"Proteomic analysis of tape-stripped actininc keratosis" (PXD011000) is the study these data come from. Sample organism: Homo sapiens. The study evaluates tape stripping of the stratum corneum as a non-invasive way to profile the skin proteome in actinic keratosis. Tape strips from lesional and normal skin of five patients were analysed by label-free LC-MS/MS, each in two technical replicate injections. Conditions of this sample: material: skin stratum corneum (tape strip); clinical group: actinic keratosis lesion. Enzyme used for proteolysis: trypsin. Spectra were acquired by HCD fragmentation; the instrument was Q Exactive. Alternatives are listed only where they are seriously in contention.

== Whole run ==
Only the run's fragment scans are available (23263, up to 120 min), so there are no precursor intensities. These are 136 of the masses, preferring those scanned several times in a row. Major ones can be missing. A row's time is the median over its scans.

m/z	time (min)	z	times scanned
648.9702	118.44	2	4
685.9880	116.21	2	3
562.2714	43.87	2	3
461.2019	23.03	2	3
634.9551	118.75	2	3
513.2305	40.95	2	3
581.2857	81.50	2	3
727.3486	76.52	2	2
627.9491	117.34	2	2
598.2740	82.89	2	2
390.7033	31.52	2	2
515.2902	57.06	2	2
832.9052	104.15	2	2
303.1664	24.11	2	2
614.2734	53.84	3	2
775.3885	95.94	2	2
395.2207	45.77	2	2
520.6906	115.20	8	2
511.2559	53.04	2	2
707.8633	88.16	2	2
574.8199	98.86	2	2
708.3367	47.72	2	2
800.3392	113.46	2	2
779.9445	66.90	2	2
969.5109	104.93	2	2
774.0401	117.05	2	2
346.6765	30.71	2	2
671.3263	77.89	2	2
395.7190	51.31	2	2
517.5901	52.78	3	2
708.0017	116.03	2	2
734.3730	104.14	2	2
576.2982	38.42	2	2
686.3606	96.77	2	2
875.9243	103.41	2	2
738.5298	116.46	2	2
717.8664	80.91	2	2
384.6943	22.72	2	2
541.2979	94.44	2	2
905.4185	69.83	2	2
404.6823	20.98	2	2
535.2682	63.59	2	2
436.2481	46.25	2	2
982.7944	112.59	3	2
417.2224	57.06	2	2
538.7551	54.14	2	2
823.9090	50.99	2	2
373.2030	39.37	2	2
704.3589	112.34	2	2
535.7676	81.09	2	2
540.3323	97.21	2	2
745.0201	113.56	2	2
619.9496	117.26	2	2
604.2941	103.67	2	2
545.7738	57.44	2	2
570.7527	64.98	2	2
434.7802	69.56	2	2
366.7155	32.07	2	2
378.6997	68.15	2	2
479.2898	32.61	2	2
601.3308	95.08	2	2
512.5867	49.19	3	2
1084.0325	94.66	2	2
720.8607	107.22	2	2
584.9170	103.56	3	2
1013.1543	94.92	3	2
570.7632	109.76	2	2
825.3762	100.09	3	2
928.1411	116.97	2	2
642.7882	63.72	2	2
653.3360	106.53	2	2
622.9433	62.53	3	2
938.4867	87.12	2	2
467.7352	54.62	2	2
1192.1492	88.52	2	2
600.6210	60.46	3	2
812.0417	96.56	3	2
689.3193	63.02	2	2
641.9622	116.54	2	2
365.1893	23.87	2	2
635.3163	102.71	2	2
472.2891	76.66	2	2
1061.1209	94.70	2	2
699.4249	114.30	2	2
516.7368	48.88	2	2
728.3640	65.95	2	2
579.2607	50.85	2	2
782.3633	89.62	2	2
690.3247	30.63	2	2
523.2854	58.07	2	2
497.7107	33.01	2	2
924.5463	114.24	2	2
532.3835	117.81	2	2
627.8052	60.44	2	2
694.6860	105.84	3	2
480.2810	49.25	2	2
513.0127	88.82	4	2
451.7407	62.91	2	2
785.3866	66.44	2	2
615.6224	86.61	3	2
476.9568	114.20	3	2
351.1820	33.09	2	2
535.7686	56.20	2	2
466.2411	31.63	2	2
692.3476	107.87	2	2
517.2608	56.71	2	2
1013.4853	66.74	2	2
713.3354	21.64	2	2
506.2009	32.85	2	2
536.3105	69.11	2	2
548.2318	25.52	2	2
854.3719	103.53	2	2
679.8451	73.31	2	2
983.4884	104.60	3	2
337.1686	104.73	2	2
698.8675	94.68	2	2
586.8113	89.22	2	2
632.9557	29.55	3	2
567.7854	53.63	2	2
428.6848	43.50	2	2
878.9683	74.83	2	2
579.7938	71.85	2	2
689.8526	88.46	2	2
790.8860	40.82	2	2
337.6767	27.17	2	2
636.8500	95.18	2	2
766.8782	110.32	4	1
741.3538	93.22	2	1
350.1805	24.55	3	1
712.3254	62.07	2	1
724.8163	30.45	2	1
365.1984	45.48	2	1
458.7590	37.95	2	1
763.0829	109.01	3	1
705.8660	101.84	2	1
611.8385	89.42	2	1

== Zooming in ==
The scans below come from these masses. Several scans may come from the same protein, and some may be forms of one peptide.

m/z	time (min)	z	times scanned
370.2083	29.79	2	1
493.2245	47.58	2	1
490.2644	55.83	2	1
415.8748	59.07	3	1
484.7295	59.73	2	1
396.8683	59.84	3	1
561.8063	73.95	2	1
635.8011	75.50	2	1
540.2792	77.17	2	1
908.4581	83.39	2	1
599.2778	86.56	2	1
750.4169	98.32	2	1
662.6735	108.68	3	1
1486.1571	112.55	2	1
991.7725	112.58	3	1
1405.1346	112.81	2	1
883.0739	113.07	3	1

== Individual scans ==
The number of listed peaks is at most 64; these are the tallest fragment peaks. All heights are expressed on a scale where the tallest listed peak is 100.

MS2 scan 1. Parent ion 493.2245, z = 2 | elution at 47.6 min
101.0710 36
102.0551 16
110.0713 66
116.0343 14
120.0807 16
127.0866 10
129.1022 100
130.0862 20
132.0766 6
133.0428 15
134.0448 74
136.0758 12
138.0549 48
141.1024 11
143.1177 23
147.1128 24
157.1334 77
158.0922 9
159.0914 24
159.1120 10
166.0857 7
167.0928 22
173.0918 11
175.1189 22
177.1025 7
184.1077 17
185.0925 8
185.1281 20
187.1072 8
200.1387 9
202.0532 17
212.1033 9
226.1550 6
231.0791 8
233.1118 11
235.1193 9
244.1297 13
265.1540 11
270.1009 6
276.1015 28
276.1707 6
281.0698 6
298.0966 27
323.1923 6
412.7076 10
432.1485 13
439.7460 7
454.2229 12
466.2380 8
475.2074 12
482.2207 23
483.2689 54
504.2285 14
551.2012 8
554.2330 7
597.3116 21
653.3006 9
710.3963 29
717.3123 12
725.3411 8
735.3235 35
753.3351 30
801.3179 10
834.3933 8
Fragment assignments: y1 +D 134.0448 | y2 +V 233.1118 | y5 +PSS 504.2285 | y7 +C[Carbamidomethyl]H 801.3179 | b2 +AL 185.1281 | b4 +C[Carbamidomethyl]H 482.2207 | b7 +PSS 753.3351 | y1-H2O 116.0343 | b7-H2O 735.3235 | b8-H2O 834.3933 | a2 157.1334 | a4 454.2229 | a7 725.3411 | Imm-H 110.0713 | Imm-C(cam) 133.0428
Putative peptide: ALC[Carbamidomethyl]HPSSVD
Confidence: 0.95
Not ruled out: -

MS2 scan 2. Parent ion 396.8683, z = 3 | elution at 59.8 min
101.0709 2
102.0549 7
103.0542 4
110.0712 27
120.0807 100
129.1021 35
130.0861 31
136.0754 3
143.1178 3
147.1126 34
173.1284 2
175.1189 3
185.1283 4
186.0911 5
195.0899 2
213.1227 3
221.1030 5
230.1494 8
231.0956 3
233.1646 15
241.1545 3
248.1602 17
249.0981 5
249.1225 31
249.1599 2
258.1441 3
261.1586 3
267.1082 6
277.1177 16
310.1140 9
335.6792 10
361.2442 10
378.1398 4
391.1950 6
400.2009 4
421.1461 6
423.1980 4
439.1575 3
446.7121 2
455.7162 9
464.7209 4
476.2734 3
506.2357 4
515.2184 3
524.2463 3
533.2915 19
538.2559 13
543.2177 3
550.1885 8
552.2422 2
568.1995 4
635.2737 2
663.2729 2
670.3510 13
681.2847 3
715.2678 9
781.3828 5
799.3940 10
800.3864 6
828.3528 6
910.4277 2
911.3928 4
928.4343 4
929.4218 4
Fragment assignments: y1 +K 147.1126 | y2 +T 248.1602 | y3 +L 361.2442 | y4 +D 476.2734 | y5 +G 533.2915 | y6 +H 670.3510 | y6(2+) 335.6792 | y7 +E 799.3940 | y7(2+) 400.2009 | y8 +E 928.4343 | y8(2+) 464.7209 | y9(2+) +F 538.2559 | b2 +IF 261.1586 | b7 828.3528 | y1-H2O 129.1021 | y1-NH3 130.0861 | y2-H2O 230.1494 | y5-H2O(2+) 258.1441 | y7-H2O 781.3828 | y8-H2O 910.4277 | y8-H2O(2+) 455.7162 | a2 233.1646 | prec-NH3(3+) 391.1950 | int. EH-H2O 249.0981 | int. FE-CO 249.1225 | int. EH 267.1082 | int. FE 277.1177 | int. HGD 310.1140 | int. HGDL 423.1980 | int. EHGD 439.1575 | int. FEEH 543.2177 | Imm-E 102.0549 | Imm-H 110.0712 | Imm-F 120.0807
Putative peptide: IFEEHGDLTK
Confidence: 0.99
Not ruled out: -

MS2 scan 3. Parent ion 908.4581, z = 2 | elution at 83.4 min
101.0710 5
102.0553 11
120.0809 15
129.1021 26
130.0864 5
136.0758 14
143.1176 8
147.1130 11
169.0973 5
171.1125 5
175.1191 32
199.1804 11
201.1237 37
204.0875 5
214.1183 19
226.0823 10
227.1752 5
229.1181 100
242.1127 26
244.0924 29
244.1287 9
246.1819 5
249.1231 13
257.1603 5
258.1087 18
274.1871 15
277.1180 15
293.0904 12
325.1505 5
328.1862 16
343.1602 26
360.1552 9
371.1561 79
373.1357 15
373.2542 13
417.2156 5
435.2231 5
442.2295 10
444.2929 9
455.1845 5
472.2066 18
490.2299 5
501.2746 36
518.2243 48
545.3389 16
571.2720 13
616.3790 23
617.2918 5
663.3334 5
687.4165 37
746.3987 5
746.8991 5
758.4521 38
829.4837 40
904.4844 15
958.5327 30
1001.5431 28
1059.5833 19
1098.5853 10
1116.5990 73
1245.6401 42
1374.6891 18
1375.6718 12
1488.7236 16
Fragment assignments: y1 +R 175.1191 | y2 +V 274.1871 | y3 +V 373.2542 | y4 +A 444.2929 | y5 +T 545.3389 | y6 +A 616.3790 | y7 +A 687.4165 | y8 +A 758.4521 | y9 +A 829.4837 | y10 +E 958.5327 | y11 +T 1059.5833 | y12 +G 1116.5990 | y13 +E 1245.6401 | y14 +E 1374.6891 | y15 +N 1488.7236 | b2 +VE 229.1181 | b3 +V 328.1862 | b4 +N 442.2295 | b5 +E 571.2720 | y2-NH3 257.1603 | y12-H2O 1098.5853 | a2 201.1237 | int. AV-CO 143.1176 | int. AV 171.1125 | int. VN 214.1183 | int. NE-H2O 226.0823 | int. NE 244.0924 | int. AAT 244.1287 | int. EVN-H2O 325.1505 | int. EVN 343.1602 | int. NEE 373.1357 | int. EVNE 472.2066 | Imm-E 102.0553
Putative peptide: VEVNEEGTEAAAATAVVR
Confidence: 0.99
Not ruled out: -

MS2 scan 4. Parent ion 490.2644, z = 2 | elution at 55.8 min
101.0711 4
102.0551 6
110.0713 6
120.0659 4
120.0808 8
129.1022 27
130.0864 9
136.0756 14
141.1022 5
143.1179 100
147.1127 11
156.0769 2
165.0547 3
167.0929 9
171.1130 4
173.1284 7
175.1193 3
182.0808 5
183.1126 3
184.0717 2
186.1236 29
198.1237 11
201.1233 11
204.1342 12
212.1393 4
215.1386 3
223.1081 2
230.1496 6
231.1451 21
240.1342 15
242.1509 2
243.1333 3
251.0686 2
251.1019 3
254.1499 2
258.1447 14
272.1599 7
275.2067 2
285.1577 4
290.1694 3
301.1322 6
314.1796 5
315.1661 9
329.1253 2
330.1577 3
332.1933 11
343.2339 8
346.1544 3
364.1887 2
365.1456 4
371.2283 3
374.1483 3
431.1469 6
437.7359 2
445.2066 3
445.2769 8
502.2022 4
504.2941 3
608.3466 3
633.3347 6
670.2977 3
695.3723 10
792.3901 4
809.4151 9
Fragment assignments: y1 +K 147.1127 | y2 +G 204.1342 | y3 +Q 332.1933 | y4 +I 445.2769 | y5 +Y 608.3466 | y6 +S 695.3723 | y7 +N 809.4151 | b1 +[Carbamidomethyl]-L 171.1130 | b2 +N 285.1577 | y1-H2O 129.1022 | y1-NH3 130.0864 | y2-H2O 186.1236 | y3-H2O 314.1796 | y3-NH3 315.1661 | y7-NH3 792.3901 | a1 143.1179 | int. SY-CO 223.1081 | int. IQ 242.1509 | int. SY 251.1019 | int. SYI 364.1887 | int. NSY 365.1456 | Imm-Q 101.0711 | Imm-Y 136.0756
Putative peptide: [Carbamidomethyl]-LNSYIQGK
Confidence: 0.90
Not ruled out: -

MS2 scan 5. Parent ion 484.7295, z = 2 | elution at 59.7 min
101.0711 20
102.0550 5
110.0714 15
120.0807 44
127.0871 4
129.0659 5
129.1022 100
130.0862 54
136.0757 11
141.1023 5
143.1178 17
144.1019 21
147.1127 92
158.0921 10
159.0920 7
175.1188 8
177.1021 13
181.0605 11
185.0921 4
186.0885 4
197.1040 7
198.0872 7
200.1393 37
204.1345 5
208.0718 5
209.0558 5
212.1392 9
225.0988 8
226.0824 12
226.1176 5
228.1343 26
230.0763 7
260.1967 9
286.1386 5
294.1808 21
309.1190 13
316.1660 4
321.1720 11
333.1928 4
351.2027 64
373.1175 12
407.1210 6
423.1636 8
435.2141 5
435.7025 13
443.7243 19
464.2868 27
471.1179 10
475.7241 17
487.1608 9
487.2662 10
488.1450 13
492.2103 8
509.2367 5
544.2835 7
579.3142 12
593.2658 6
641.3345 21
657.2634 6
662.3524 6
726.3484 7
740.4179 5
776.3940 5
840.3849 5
Fragment assignments: y1 +K 147.1127 | y2 +F 294.1808 | y3 +G 351.2027 | y4 +L 464.2868 | y5 +D 579.3142 | y6 +M[Oxidation] 726.3484 | y7 +N 840.3849 | y1-H2O 129.1022 | y1-NH3 130.0862 | y3-H2O 333.1928 | y6-CH4SO 662.3524 | y7-CH4SO 776.3940 | b2-H2O 225.0988 | b2-NH3 226.0824 | b3-NH3 373.1175 | b4-H2O 487.1608 | b4-NH3 488.1450 | b6-H2O 657.2634 | a1 101.0711 | prec-H2O(2+) 475.7241 | int. DLG 286.1386 | Imm-F 120.0807
Putative peptide: QNM[Oxidation]DLGFK
Confidence: 0.99
Not ruled out: -

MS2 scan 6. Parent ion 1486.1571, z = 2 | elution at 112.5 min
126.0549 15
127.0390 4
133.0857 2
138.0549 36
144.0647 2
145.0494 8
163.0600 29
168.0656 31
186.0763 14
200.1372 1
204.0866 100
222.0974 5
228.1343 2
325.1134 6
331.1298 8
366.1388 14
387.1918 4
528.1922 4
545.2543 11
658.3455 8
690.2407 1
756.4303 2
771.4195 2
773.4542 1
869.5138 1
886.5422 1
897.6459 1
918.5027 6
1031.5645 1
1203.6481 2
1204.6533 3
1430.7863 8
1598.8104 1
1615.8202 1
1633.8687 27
Fragment assignments: y5 545.2543 | y6 +L 658.3455 | y7 +I 771.4195 | y8 +F 918.5027 | y9 +I 1031.5645 | y11 +TA 1203.6481 | b2 +NI 228.1343 | b7 773.4542 | b8 +L 886.5422 | b7-NH3 756.4303 | b8-NH3 869.5138 | a2 200.1372 | oxonium HexNAc fragment 138.0549 | oxonium HexNAc fragment 144.0647 | oxonium HexNAc-2H2O 168.0656 | oxonium HexNAc-H2O 186.0763 | oxonium HexNAc 204.0866 | oxonium HexHexNAc 366.1388 | oxonium Hex2HexNAc 528.1922 | Y0 1430.7863 | Y1 1633.8687
Putative peptide: N[Glycan:HexNAc2Hex7]ITAIFILPDEGK
Confidence: 0.90
Not ruled out: -

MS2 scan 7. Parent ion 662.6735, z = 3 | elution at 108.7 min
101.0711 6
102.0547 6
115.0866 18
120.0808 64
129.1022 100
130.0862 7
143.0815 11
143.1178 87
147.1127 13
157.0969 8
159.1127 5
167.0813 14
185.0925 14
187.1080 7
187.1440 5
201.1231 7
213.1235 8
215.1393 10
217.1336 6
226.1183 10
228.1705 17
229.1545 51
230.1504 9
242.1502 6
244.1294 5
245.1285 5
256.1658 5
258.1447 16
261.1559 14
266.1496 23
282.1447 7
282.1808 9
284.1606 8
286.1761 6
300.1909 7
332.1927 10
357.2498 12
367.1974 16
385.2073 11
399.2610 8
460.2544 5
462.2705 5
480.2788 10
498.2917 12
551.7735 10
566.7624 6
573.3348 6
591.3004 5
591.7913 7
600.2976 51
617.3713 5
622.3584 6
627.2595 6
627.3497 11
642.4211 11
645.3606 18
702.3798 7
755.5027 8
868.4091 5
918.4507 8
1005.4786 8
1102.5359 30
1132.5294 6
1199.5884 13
Fragment assignments: y1 +K 147.1127 | y2 +N 261.1559 | y3 +A 332.1927 | y4 +Q 460.2544 | y5 +L 573.3348 | y6 +E 702.3798 | y8 +SE 918.4507 | y9 +S 1005.4786 | y10 +P 1102.5359 | y10(2+) 551.7735 | y11 +P 1199.5884 | y11(2+) 600.2976 | b2 +AA 143.0815 | y1-H2O 129.1022 | y1-NH3 130.0862 | y2-NH3 244.1294 | b7-H2O 622.3584 | a2 115.0866 | int. PSV-H2O 266.1496 | int. PPS 282.1447 | int. PSV 284.1606 | int. PSVT 385.2073 | int. PSVTL 498.2917 | int. PPSSEE 627.2595 | int. PSVTLF 645.3606 | Imm-Q 101.0711 | Imm-E 102.0547 | Imm-F 120.0808
Putative peptide: AAPSVTLFPPSSEELQANK
Confidence: 0.90
Not ruled out: -

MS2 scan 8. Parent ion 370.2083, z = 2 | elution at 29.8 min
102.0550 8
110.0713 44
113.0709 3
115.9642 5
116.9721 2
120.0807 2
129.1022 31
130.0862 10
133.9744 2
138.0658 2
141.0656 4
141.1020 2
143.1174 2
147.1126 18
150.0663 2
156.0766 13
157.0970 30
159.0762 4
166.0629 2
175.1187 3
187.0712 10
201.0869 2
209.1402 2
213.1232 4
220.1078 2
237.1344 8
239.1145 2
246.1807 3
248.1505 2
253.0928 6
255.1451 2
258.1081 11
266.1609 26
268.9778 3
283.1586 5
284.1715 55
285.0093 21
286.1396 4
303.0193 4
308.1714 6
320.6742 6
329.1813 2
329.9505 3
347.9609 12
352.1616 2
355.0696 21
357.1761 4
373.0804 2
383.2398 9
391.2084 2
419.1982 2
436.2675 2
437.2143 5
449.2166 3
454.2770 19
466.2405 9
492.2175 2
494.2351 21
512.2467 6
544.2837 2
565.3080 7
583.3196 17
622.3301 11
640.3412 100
Fragment assignments: y1 +K 147.1126 | y2 +H 284.1715 | y3 +V 383.2398 | y4 +A 454.2770 | y5 +E 583.3196 | y6 +G 640.3412 | y6(2+) 320.6742 | b2 +VG 157.0970 | b3 +E 286.1396 | b4 +A 357.1761 | y1-NH3 130.0862 | y2-H2O 266.1609 | y4-H2O 436.2675 | y5-H2O 565.3080 | y5-H2O(2+) 283.1586 | y6-H2O 622.3301 | a2 129.1022 | a4 329.1813 | int. GE-CO 159.0762 | int. GE 187.0712 | int. EA 201.0869 | int. VH-CO 209.1402 | int. VH 237.1344 | int. GEA 258.1081 | int. AVH 308.1714 | int. EAVH 437.2143 | Imm-E 102.0550 | Imm-H 110.0713
Putative peptide: VGEAVHK
Confidence: 0.99
Not ruled out: -

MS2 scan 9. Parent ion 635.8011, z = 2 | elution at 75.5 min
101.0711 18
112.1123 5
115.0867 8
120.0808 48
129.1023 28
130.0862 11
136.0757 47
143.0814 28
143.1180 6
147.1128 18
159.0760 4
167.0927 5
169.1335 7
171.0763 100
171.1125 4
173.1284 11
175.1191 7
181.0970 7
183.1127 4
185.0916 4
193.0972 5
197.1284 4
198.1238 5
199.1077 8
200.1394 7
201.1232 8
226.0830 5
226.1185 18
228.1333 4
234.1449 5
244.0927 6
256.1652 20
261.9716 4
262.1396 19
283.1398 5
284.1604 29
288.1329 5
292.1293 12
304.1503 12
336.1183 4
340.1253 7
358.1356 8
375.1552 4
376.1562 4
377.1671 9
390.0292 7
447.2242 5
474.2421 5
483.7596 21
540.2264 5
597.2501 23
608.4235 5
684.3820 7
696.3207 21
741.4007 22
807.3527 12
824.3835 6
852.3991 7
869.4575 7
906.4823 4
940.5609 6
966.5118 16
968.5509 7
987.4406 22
Fragment assignments: y1 +K 147.1128 | y2 +D 262.1396 | y3 +D 377.1671 | y4 +Y 540.2264 | y5 +G 597.2501 | y6 +V 696.3207 | y7 +Q 824.3835 | y8 +Y 987.4406 | b2 +[Delta:H(2)C(2)]-SG 171.0763 | b3 +I 284.1604 | b4 +Y 447.2242 | y1-H2O 129.1023 | y1-NH3 130.0862 | y7-NH3 807.3527 | a2 143.0814 | a3 256.1652 | int. GI-CO 143.1180 | int. GI 171.1125 | int. QV-CO 200.1394 | int. QV 228.1333 | int. YQ 292.1293 | int. GYD 336.1183 | Imm-Q 101.0711 | Imm-Y 136.0757
Putative peptide: [Delta:H(2)C(2)]-SGIYQVGYDDK
Confidence: 0.80
Not ruled out: -

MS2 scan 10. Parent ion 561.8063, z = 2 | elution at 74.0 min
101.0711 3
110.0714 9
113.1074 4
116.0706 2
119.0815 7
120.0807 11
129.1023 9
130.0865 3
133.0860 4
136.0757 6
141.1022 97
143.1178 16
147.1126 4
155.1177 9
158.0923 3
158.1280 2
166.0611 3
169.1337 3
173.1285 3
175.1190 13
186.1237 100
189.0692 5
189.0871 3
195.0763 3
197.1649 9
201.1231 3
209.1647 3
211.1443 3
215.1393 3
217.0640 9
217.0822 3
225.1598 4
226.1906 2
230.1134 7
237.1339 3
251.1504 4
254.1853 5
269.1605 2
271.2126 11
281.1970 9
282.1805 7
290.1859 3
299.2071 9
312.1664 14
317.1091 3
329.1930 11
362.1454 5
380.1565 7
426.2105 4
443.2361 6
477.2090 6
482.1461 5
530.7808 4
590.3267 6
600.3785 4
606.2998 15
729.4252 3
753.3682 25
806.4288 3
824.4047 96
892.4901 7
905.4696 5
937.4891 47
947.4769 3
Fragment assignments: y1 +R 175.1190 | y3 +PG 329.1930 | y4 +N 443.2361 | y5 +Y 606.2998 | y6 +F 753.3682 | y7 +A 824.4047 | y8 +L 937.4891 | b1 +[Carbamidomethyl]-K 186.1237 | b2 +L 299.2071 | y1-NH3 158.0923 | y3-NH3 312.1664 | y4-NH3 426.2105 | b2-H2O 281.1970 | b2-NH3 282.1805 | a1 158.1280 | a2 271.2126 | Imm-F 120.0807 | Imm-Y 136.0757
Putative peptide: [Carbamidomethyl]-KLAFYNPGR
Confidence: 0.85
Not ruled out: -

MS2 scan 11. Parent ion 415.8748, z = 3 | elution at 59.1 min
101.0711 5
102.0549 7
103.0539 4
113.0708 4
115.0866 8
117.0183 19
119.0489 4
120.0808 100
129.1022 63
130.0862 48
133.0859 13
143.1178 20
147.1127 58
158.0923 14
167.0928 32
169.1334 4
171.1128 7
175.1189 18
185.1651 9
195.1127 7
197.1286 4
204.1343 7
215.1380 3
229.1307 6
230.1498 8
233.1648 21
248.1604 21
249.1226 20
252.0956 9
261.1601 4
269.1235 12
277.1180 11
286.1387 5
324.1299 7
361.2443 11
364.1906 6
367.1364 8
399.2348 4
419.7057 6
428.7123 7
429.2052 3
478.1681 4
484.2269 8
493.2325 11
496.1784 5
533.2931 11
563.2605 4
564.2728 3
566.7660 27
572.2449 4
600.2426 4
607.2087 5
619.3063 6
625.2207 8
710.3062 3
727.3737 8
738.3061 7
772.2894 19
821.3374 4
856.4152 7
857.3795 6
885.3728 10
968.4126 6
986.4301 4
Against scan 2, this peptide measures about 57.02 Da heavier. Recurring here: scan 2's b2, y1, y2, y3 and y5. Moved by the same mass, divided by the ion's charge: scan 2's b7 to 885.3728, y6 to 727.3737, y6(2+) to 364.1906, y7 to 856.4152, y7(2+) to 428.7123.
Fragment assignments: y1 +K 147.1127 | y2 +T 248.1604 | y3 +L 361.2443 | y5 +GD 533.2931 | y6 +H[Carbamidomethyl] 727.3737 | y6(2+) 364.1906 | y7 +E 856.4152 | y7(2+) 428.7123 | y8(2+) +E 493.2325 | y9(2+) +F 566.7660 | b2 +IF 261.1601 | b7 885.3728 | y1-H2O 129.1022 | y1-NH3 130.0862 | y2-H2O 230.1498 | y7-H2O(2+) 419.7057 | y8-H2O(2+) 484.2269 | a2 233.1648 | a7 857.3795 | int. LT-H2O 197.1286 | int. LT 215.1380 | int. FE-CO 249.1226 | int. FE 277.1180 | int. GDL 286.1387 | int. EH[Carbamidomethyl] 324.1299 | int. H[Carbamidomethyl]GD 367.1364 | int. EH[Carbamidomethyl]GD 496.1784 | int. FEEH[Carbamidomethyl] 600.2426 | Imm-E 102.0549 | Imm-F 120.0808
Putative peptide: IFEEH[Carbamidomethyl]GDLTK
Confidence: 0.70
Not ruled out: -

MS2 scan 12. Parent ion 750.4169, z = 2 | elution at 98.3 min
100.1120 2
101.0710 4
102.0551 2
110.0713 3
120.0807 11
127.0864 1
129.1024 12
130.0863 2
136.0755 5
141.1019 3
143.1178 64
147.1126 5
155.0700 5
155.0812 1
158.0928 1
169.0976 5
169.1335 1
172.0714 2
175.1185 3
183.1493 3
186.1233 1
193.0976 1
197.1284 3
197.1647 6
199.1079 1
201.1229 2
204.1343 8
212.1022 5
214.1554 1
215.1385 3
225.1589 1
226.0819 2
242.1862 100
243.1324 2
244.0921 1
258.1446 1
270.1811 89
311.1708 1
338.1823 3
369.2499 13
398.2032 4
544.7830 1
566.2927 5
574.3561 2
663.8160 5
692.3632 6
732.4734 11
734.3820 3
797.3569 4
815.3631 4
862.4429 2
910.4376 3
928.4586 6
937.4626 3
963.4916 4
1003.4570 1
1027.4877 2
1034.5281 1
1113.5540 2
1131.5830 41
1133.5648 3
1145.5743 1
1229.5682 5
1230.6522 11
Fragment assignments: y1 +K 147.1126 | y2 +G 204.1343 | y6 574.3561 | y7 +C[Carbamidomethyl] 734.3820 | y8 +Q 862.4429 | y9 +T 963.4916 | y10 +A 1034.5281 | y11 +P 1131.5830 | y11(2+) 566.2927 | y12 +V 1230.6522 | b2 +[Carbamidomethyl]-LV 270.1811 | b3 +V 369.2499 | y1-H2O 129.1024 | y1-NH3 130.0863 | y2-H2O 186.1233 | a1 143.1178 | a2 242.1862 | int. PA-CO 141.1019 | int. PA 169.0976 | int. VP-CO 169.1335 | int. VP 197.1284 | int. SL 201.1229 | int. GSL 258.1446 | int. PATQ 398.2032 | Imm-Q 101.0710
Putative peptide: [Carbamidomethyl]-LVVPATQC[Carbamidomethyl]GSLIGK
Confidence: 0.70
Not ruled out: -

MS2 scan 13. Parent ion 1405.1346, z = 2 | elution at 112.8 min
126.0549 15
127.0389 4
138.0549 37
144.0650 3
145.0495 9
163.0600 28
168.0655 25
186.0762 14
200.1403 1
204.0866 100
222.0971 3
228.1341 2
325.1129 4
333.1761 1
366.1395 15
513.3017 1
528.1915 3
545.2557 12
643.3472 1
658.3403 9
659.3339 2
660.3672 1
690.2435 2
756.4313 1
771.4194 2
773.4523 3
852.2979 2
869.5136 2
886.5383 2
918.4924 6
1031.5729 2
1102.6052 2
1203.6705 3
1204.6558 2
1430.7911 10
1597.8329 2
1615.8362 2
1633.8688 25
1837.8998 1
Fragment assignments: y3 +EGK 333.1761 | y5 +PD 545.2557 | y6 +L 658.3403 | y7 +I 771.4194 | y8 +F 918.4924 | y9 +I 1031.5729 | y10 +A 1102.6052 | y11 +T 1203.6705 | b2 +NI 228.1341 | b5 +TAI 513.3017 | b6 +F 660.3672 | b7 +I 773.4523 | b8 +L 886.5383 | b6-NH3 643.3472 | b7-NH3 756.4313 | b8-NH3 869.5136 | a2 200.1403 | oxonium HexNAc fragment 138.0549 | oxonium HexNAc fragment 144.0650 | oxonium HexNAc-2H2O 168.0655 | oxonium HexNAc-H2O 186.0762 | oxonium HexNAc 204.0866 | oxonium HexHexNAc 366.1395 | oxonium Hex2HexNAc 528.1915 | Y0 1430.7911 | Y1 1633.8688
Putative peptide: N[Glycan:HexNAc2Hex6]ITAIFILPDEGK
Confidence: 0.90
Not ruled out: -

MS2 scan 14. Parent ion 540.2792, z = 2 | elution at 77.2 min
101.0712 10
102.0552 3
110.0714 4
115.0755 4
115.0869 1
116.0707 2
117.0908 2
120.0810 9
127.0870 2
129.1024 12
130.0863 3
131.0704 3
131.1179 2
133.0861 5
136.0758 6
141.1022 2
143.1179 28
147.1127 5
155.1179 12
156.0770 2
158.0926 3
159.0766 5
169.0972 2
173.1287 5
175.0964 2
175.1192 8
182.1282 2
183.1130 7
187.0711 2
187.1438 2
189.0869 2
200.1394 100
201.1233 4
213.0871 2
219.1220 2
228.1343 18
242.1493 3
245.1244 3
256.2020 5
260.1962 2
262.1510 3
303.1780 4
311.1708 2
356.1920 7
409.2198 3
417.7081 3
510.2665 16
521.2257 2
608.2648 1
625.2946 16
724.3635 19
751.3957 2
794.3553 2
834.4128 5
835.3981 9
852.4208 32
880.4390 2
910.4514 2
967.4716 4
Fragment assignments: y1 +R 175.1192 | y2 +S 262.1510 | y3 +F 409.2198 | y4 +T 510.2665 | y5 +D 625.2946 | y6 +V 724.3635 | y7 +Q 852.4208 | b2 +[Carbamidomethyl]-GL 228.1343 | b3 +Q 356.1920 | y1-NH3 158.0926 | y2-NH3 245.1244 | y5-NH3 608.2648 | y7-H2O 834.4128 | y7-NH3 835.3981 | y7-H2O(2+) 417.7081 | a2 200.1394 | int. LQ 242.1493 | Imm-Q 101.0712 | Imm-F 120.0810
Putative peptide: [Carbamidomethyl]-GLQVDTFSR
Confidence: 0.70
Not ruled out: -

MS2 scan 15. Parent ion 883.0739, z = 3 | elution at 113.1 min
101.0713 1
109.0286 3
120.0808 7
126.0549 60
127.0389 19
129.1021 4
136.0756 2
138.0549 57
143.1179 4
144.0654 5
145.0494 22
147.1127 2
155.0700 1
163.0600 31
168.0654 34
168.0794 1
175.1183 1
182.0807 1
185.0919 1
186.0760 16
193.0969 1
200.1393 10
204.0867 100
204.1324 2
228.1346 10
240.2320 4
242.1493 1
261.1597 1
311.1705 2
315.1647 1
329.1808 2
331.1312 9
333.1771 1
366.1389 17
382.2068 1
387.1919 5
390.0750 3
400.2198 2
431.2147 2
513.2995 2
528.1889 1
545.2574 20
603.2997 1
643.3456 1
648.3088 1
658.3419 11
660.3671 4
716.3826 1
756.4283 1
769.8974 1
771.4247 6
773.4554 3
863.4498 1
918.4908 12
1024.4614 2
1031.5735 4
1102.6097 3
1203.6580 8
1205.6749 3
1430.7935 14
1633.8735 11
Fragment assignments: y1 +K 147.1127 | y2 +G 204.1324 | y3 +E 333.1771 | y5 +PD 545.2574 | y6 +L 658.3419 | y7 +I 771.4247 | y8 +F 918.4908 | y9 +I 1031.5735 | y10 +A 1102.6097 | y11 +T 1203.6580 | b2 +NI 228.1346 | b3 +T 329.1808 | b4 +A 400.2198 | b5 +I 513.2995 | b6 +F 660.3671 | b7 +I 773.4554 | y1-H2O 129.1021 | y3-H2O 315.1647 | b3-H2O 311.1705 | b4-H2O 382.2068 | b6-NH3 643.3456 | b7-NH3 756.4283 | a2 200.1393 | oxonium HexNAc fragment 138.0549 | oxonium HexNAc fragment 144.0654 | oxonium HexNAc-2H2O 168.0654 | oxonium HexNAc-H2O 186.0760 | oxonium HexNAc 204.0867 | oxonium HexHexNAc 366.1389 | oxonium Hex2HexNAc 528.1889 | Y0 1430.7935 | Y1 1633.8735 | int. IF 261.1597 | Imm-F 120.0808
Putative peptide: N[Glycan:HexNAc2Hex5]ITAIFILPDEGK
Confidence: 0.90
Not ruled out: -

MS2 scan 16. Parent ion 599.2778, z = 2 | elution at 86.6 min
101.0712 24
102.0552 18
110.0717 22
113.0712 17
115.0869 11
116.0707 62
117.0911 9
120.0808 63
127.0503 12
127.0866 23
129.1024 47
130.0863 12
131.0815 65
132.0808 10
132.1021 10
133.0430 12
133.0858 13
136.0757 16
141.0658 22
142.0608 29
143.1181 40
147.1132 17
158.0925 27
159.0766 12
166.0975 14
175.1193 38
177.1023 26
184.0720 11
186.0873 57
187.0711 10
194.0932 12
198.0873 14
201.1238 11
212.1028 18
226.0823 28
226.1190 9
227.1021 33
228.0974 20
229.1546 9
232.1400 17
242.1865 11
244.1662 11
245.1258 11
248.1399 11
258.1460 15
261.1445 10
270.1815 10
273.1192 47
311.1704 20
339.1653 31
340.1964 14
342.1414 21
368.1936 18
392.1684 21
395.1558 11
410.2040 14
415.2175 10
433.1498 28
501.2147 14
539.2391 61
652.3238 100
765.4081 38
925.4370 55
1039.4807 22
Fragment assignments: y1 +R 175.1193 | y2 +G 232.1400 | y3 +C[Carbamidomethyl] 392.1684 | y4 +F 539.2391 | y5 +L 652.3238 | y6 +I 765.4081 | y7 +C[Carbamidomethyl] 925.4370 | y8 +N 1039.4807 | b1 +[Carbamidomethyl]-T 159.0766 | b2 +N 273.1192 | b3 +C[Carbamidomethyl] 433.1498 | y1-NH3 158.0925 | a1 131.0815 | a2 245.1258 | Imm-F 120.0808 | Imm-C(cam) 133.0430
Putative peptide: [Carbamidomethyl]-TNC[Carbamidomethyl]ILFC[Carbamidomethyl]GR
Confidence: 0.85
Not ruled out: -

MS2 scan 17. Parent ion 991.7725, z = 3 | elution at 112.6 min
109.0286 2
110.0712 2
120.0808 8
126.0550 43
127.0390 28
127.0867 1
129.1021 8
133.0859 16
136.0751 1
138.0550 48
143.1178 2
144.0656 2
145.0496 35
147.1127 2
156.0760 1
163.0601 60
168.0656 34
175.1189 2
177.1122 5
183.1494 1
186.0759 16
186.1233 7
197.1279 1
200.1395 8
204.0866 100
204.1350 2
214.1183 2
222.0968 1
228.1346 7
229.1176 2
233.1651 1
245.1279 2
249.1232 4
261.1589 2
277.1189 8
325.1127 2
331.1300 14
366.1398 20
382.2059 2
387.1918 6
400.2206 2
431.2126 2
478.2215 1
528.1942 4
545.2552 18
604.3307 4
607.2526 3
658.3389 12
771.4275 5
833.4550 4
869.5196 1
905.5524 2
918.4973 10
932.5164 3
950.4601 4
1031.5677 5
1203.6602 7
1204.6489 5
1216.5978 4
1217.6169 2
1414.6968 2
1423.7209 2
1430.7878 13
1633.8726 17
Fragment assignments: y1 +K 147.1127 | y2 +G 204.1350 | y5 +PDE 545.2552 | y6 +L 658.3389 | y7 +I 771.4275 | y8 +F 918.4973 | y9 +I 1031.5677 | y11 +TA 1203.6602 | b2 +NI 228.1346 | b4 +TA 400.2206 | y1-H2O 129.1021 | y2-H2O 186.1233 | b4-H2O 382.2059 | b8-NH3 869.5196 | a2 200.1395 | oxonium HexNAc fragment 138.0550 | oxonium HexNAc fragment 144.0656 | oxonium HexNAc-2H2O 168.0656 | oxonium HexNAc-H2O 186.0759 | oxonium HexNAc 204.0866 | oxonium HexHexNAc 366.1398 | oxonium Hex2HexNAc 528.1942 | Y0 1430.7878 | Y1 1633.8726 | int. IF-CO 233.1651 | int. IF 261.1589 | Imm-F 120.0808
Putative peptide: NITAIFILPDEGK carrying about 1541 Da of N-glycan of unsettled composition, taking the precursor as the M+2 isotope peak
Confidence: 0.90
Not ruled out: -

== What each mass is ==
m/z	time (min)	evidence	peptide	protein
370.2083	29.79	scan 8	VGEAVHK	SERPINA12
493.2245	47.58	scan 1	ALC[Carbamidomethyl]HPSSVD	HAL
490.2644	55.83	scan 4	[Carbamidomethyl]-LNSYIQGK	HEBP2
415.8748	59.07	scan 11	IFEEH[Carbamidomethyl]GDLTK (uncertain)	SERPINA12, if the peptide is right
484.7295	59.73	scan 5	QNM[Oxidation]DLGFK	SERPINA12
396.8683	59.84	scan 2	IFEEHGDLTK	SERPINA12
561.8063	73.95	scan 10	[Carbamidomethyl]-KLAFYNPGR	SERPINA12
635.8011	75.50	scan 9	[Delta:H(2)C(2)]-SGIYQVGYDDK (uncertain)	SERPINA12, if the peptide is right
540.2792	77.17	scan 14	[Carbamidomethyl]-GLQVDTFSR (uncertain)	SERPINA12, if the peptide is right
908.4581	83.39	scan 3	VEVNEEGTEAAAATAVVR	SERPINB8
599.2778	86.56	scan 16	[Carbamidomethyl]-TNC[Carbamidomethyl]ILFC[Carbamidomethyl]GR	SERPINB8
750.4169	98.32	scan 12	[Carbamidomethyl]-LVVPATQC[Carbamidomethyl]GSLIGK (uncertain)	PCBP1, if the peptide is right
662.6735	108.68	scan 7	AAPSVTLFPPSSEELQANK	IGLC2 (or a close relative)
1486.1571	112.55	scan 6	N[Glycan:HexNAc2Hex7]ITAIFILPDEGK	SERPINA12
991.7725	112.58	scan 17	NITAIFILPDEGK, glycosylated (about 1541 Da of glycan, composition uncertain), taking the precursor as the M+2 isotope peak	SERPINA12
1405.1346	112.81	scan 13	N[Glycan:HexNAc2Hex6]ITAIFILPDEGK	SERPINA12
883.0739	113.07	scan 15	N[Glycan:HexNAc2Hex5]ITAIFILPDEGK	SERPINA12

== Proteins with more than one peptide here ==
- Scans 2, 5, 6, 8, 10, 13, 15 and 17: 5 peptides of Serpin A12 (SERPINA12, Q8IW75). These scans cover residues 51-58, 62-70, 267-279, 331-340 and 349-355 of its 414 residues. Scans 9, 11 and 14 may belong here too.
- Scans 3 and 16: 2 peptides of Serpin B8 (SERPINB8, P50452). These scans cover residues 319-336 and 362-370 of its 374 residues.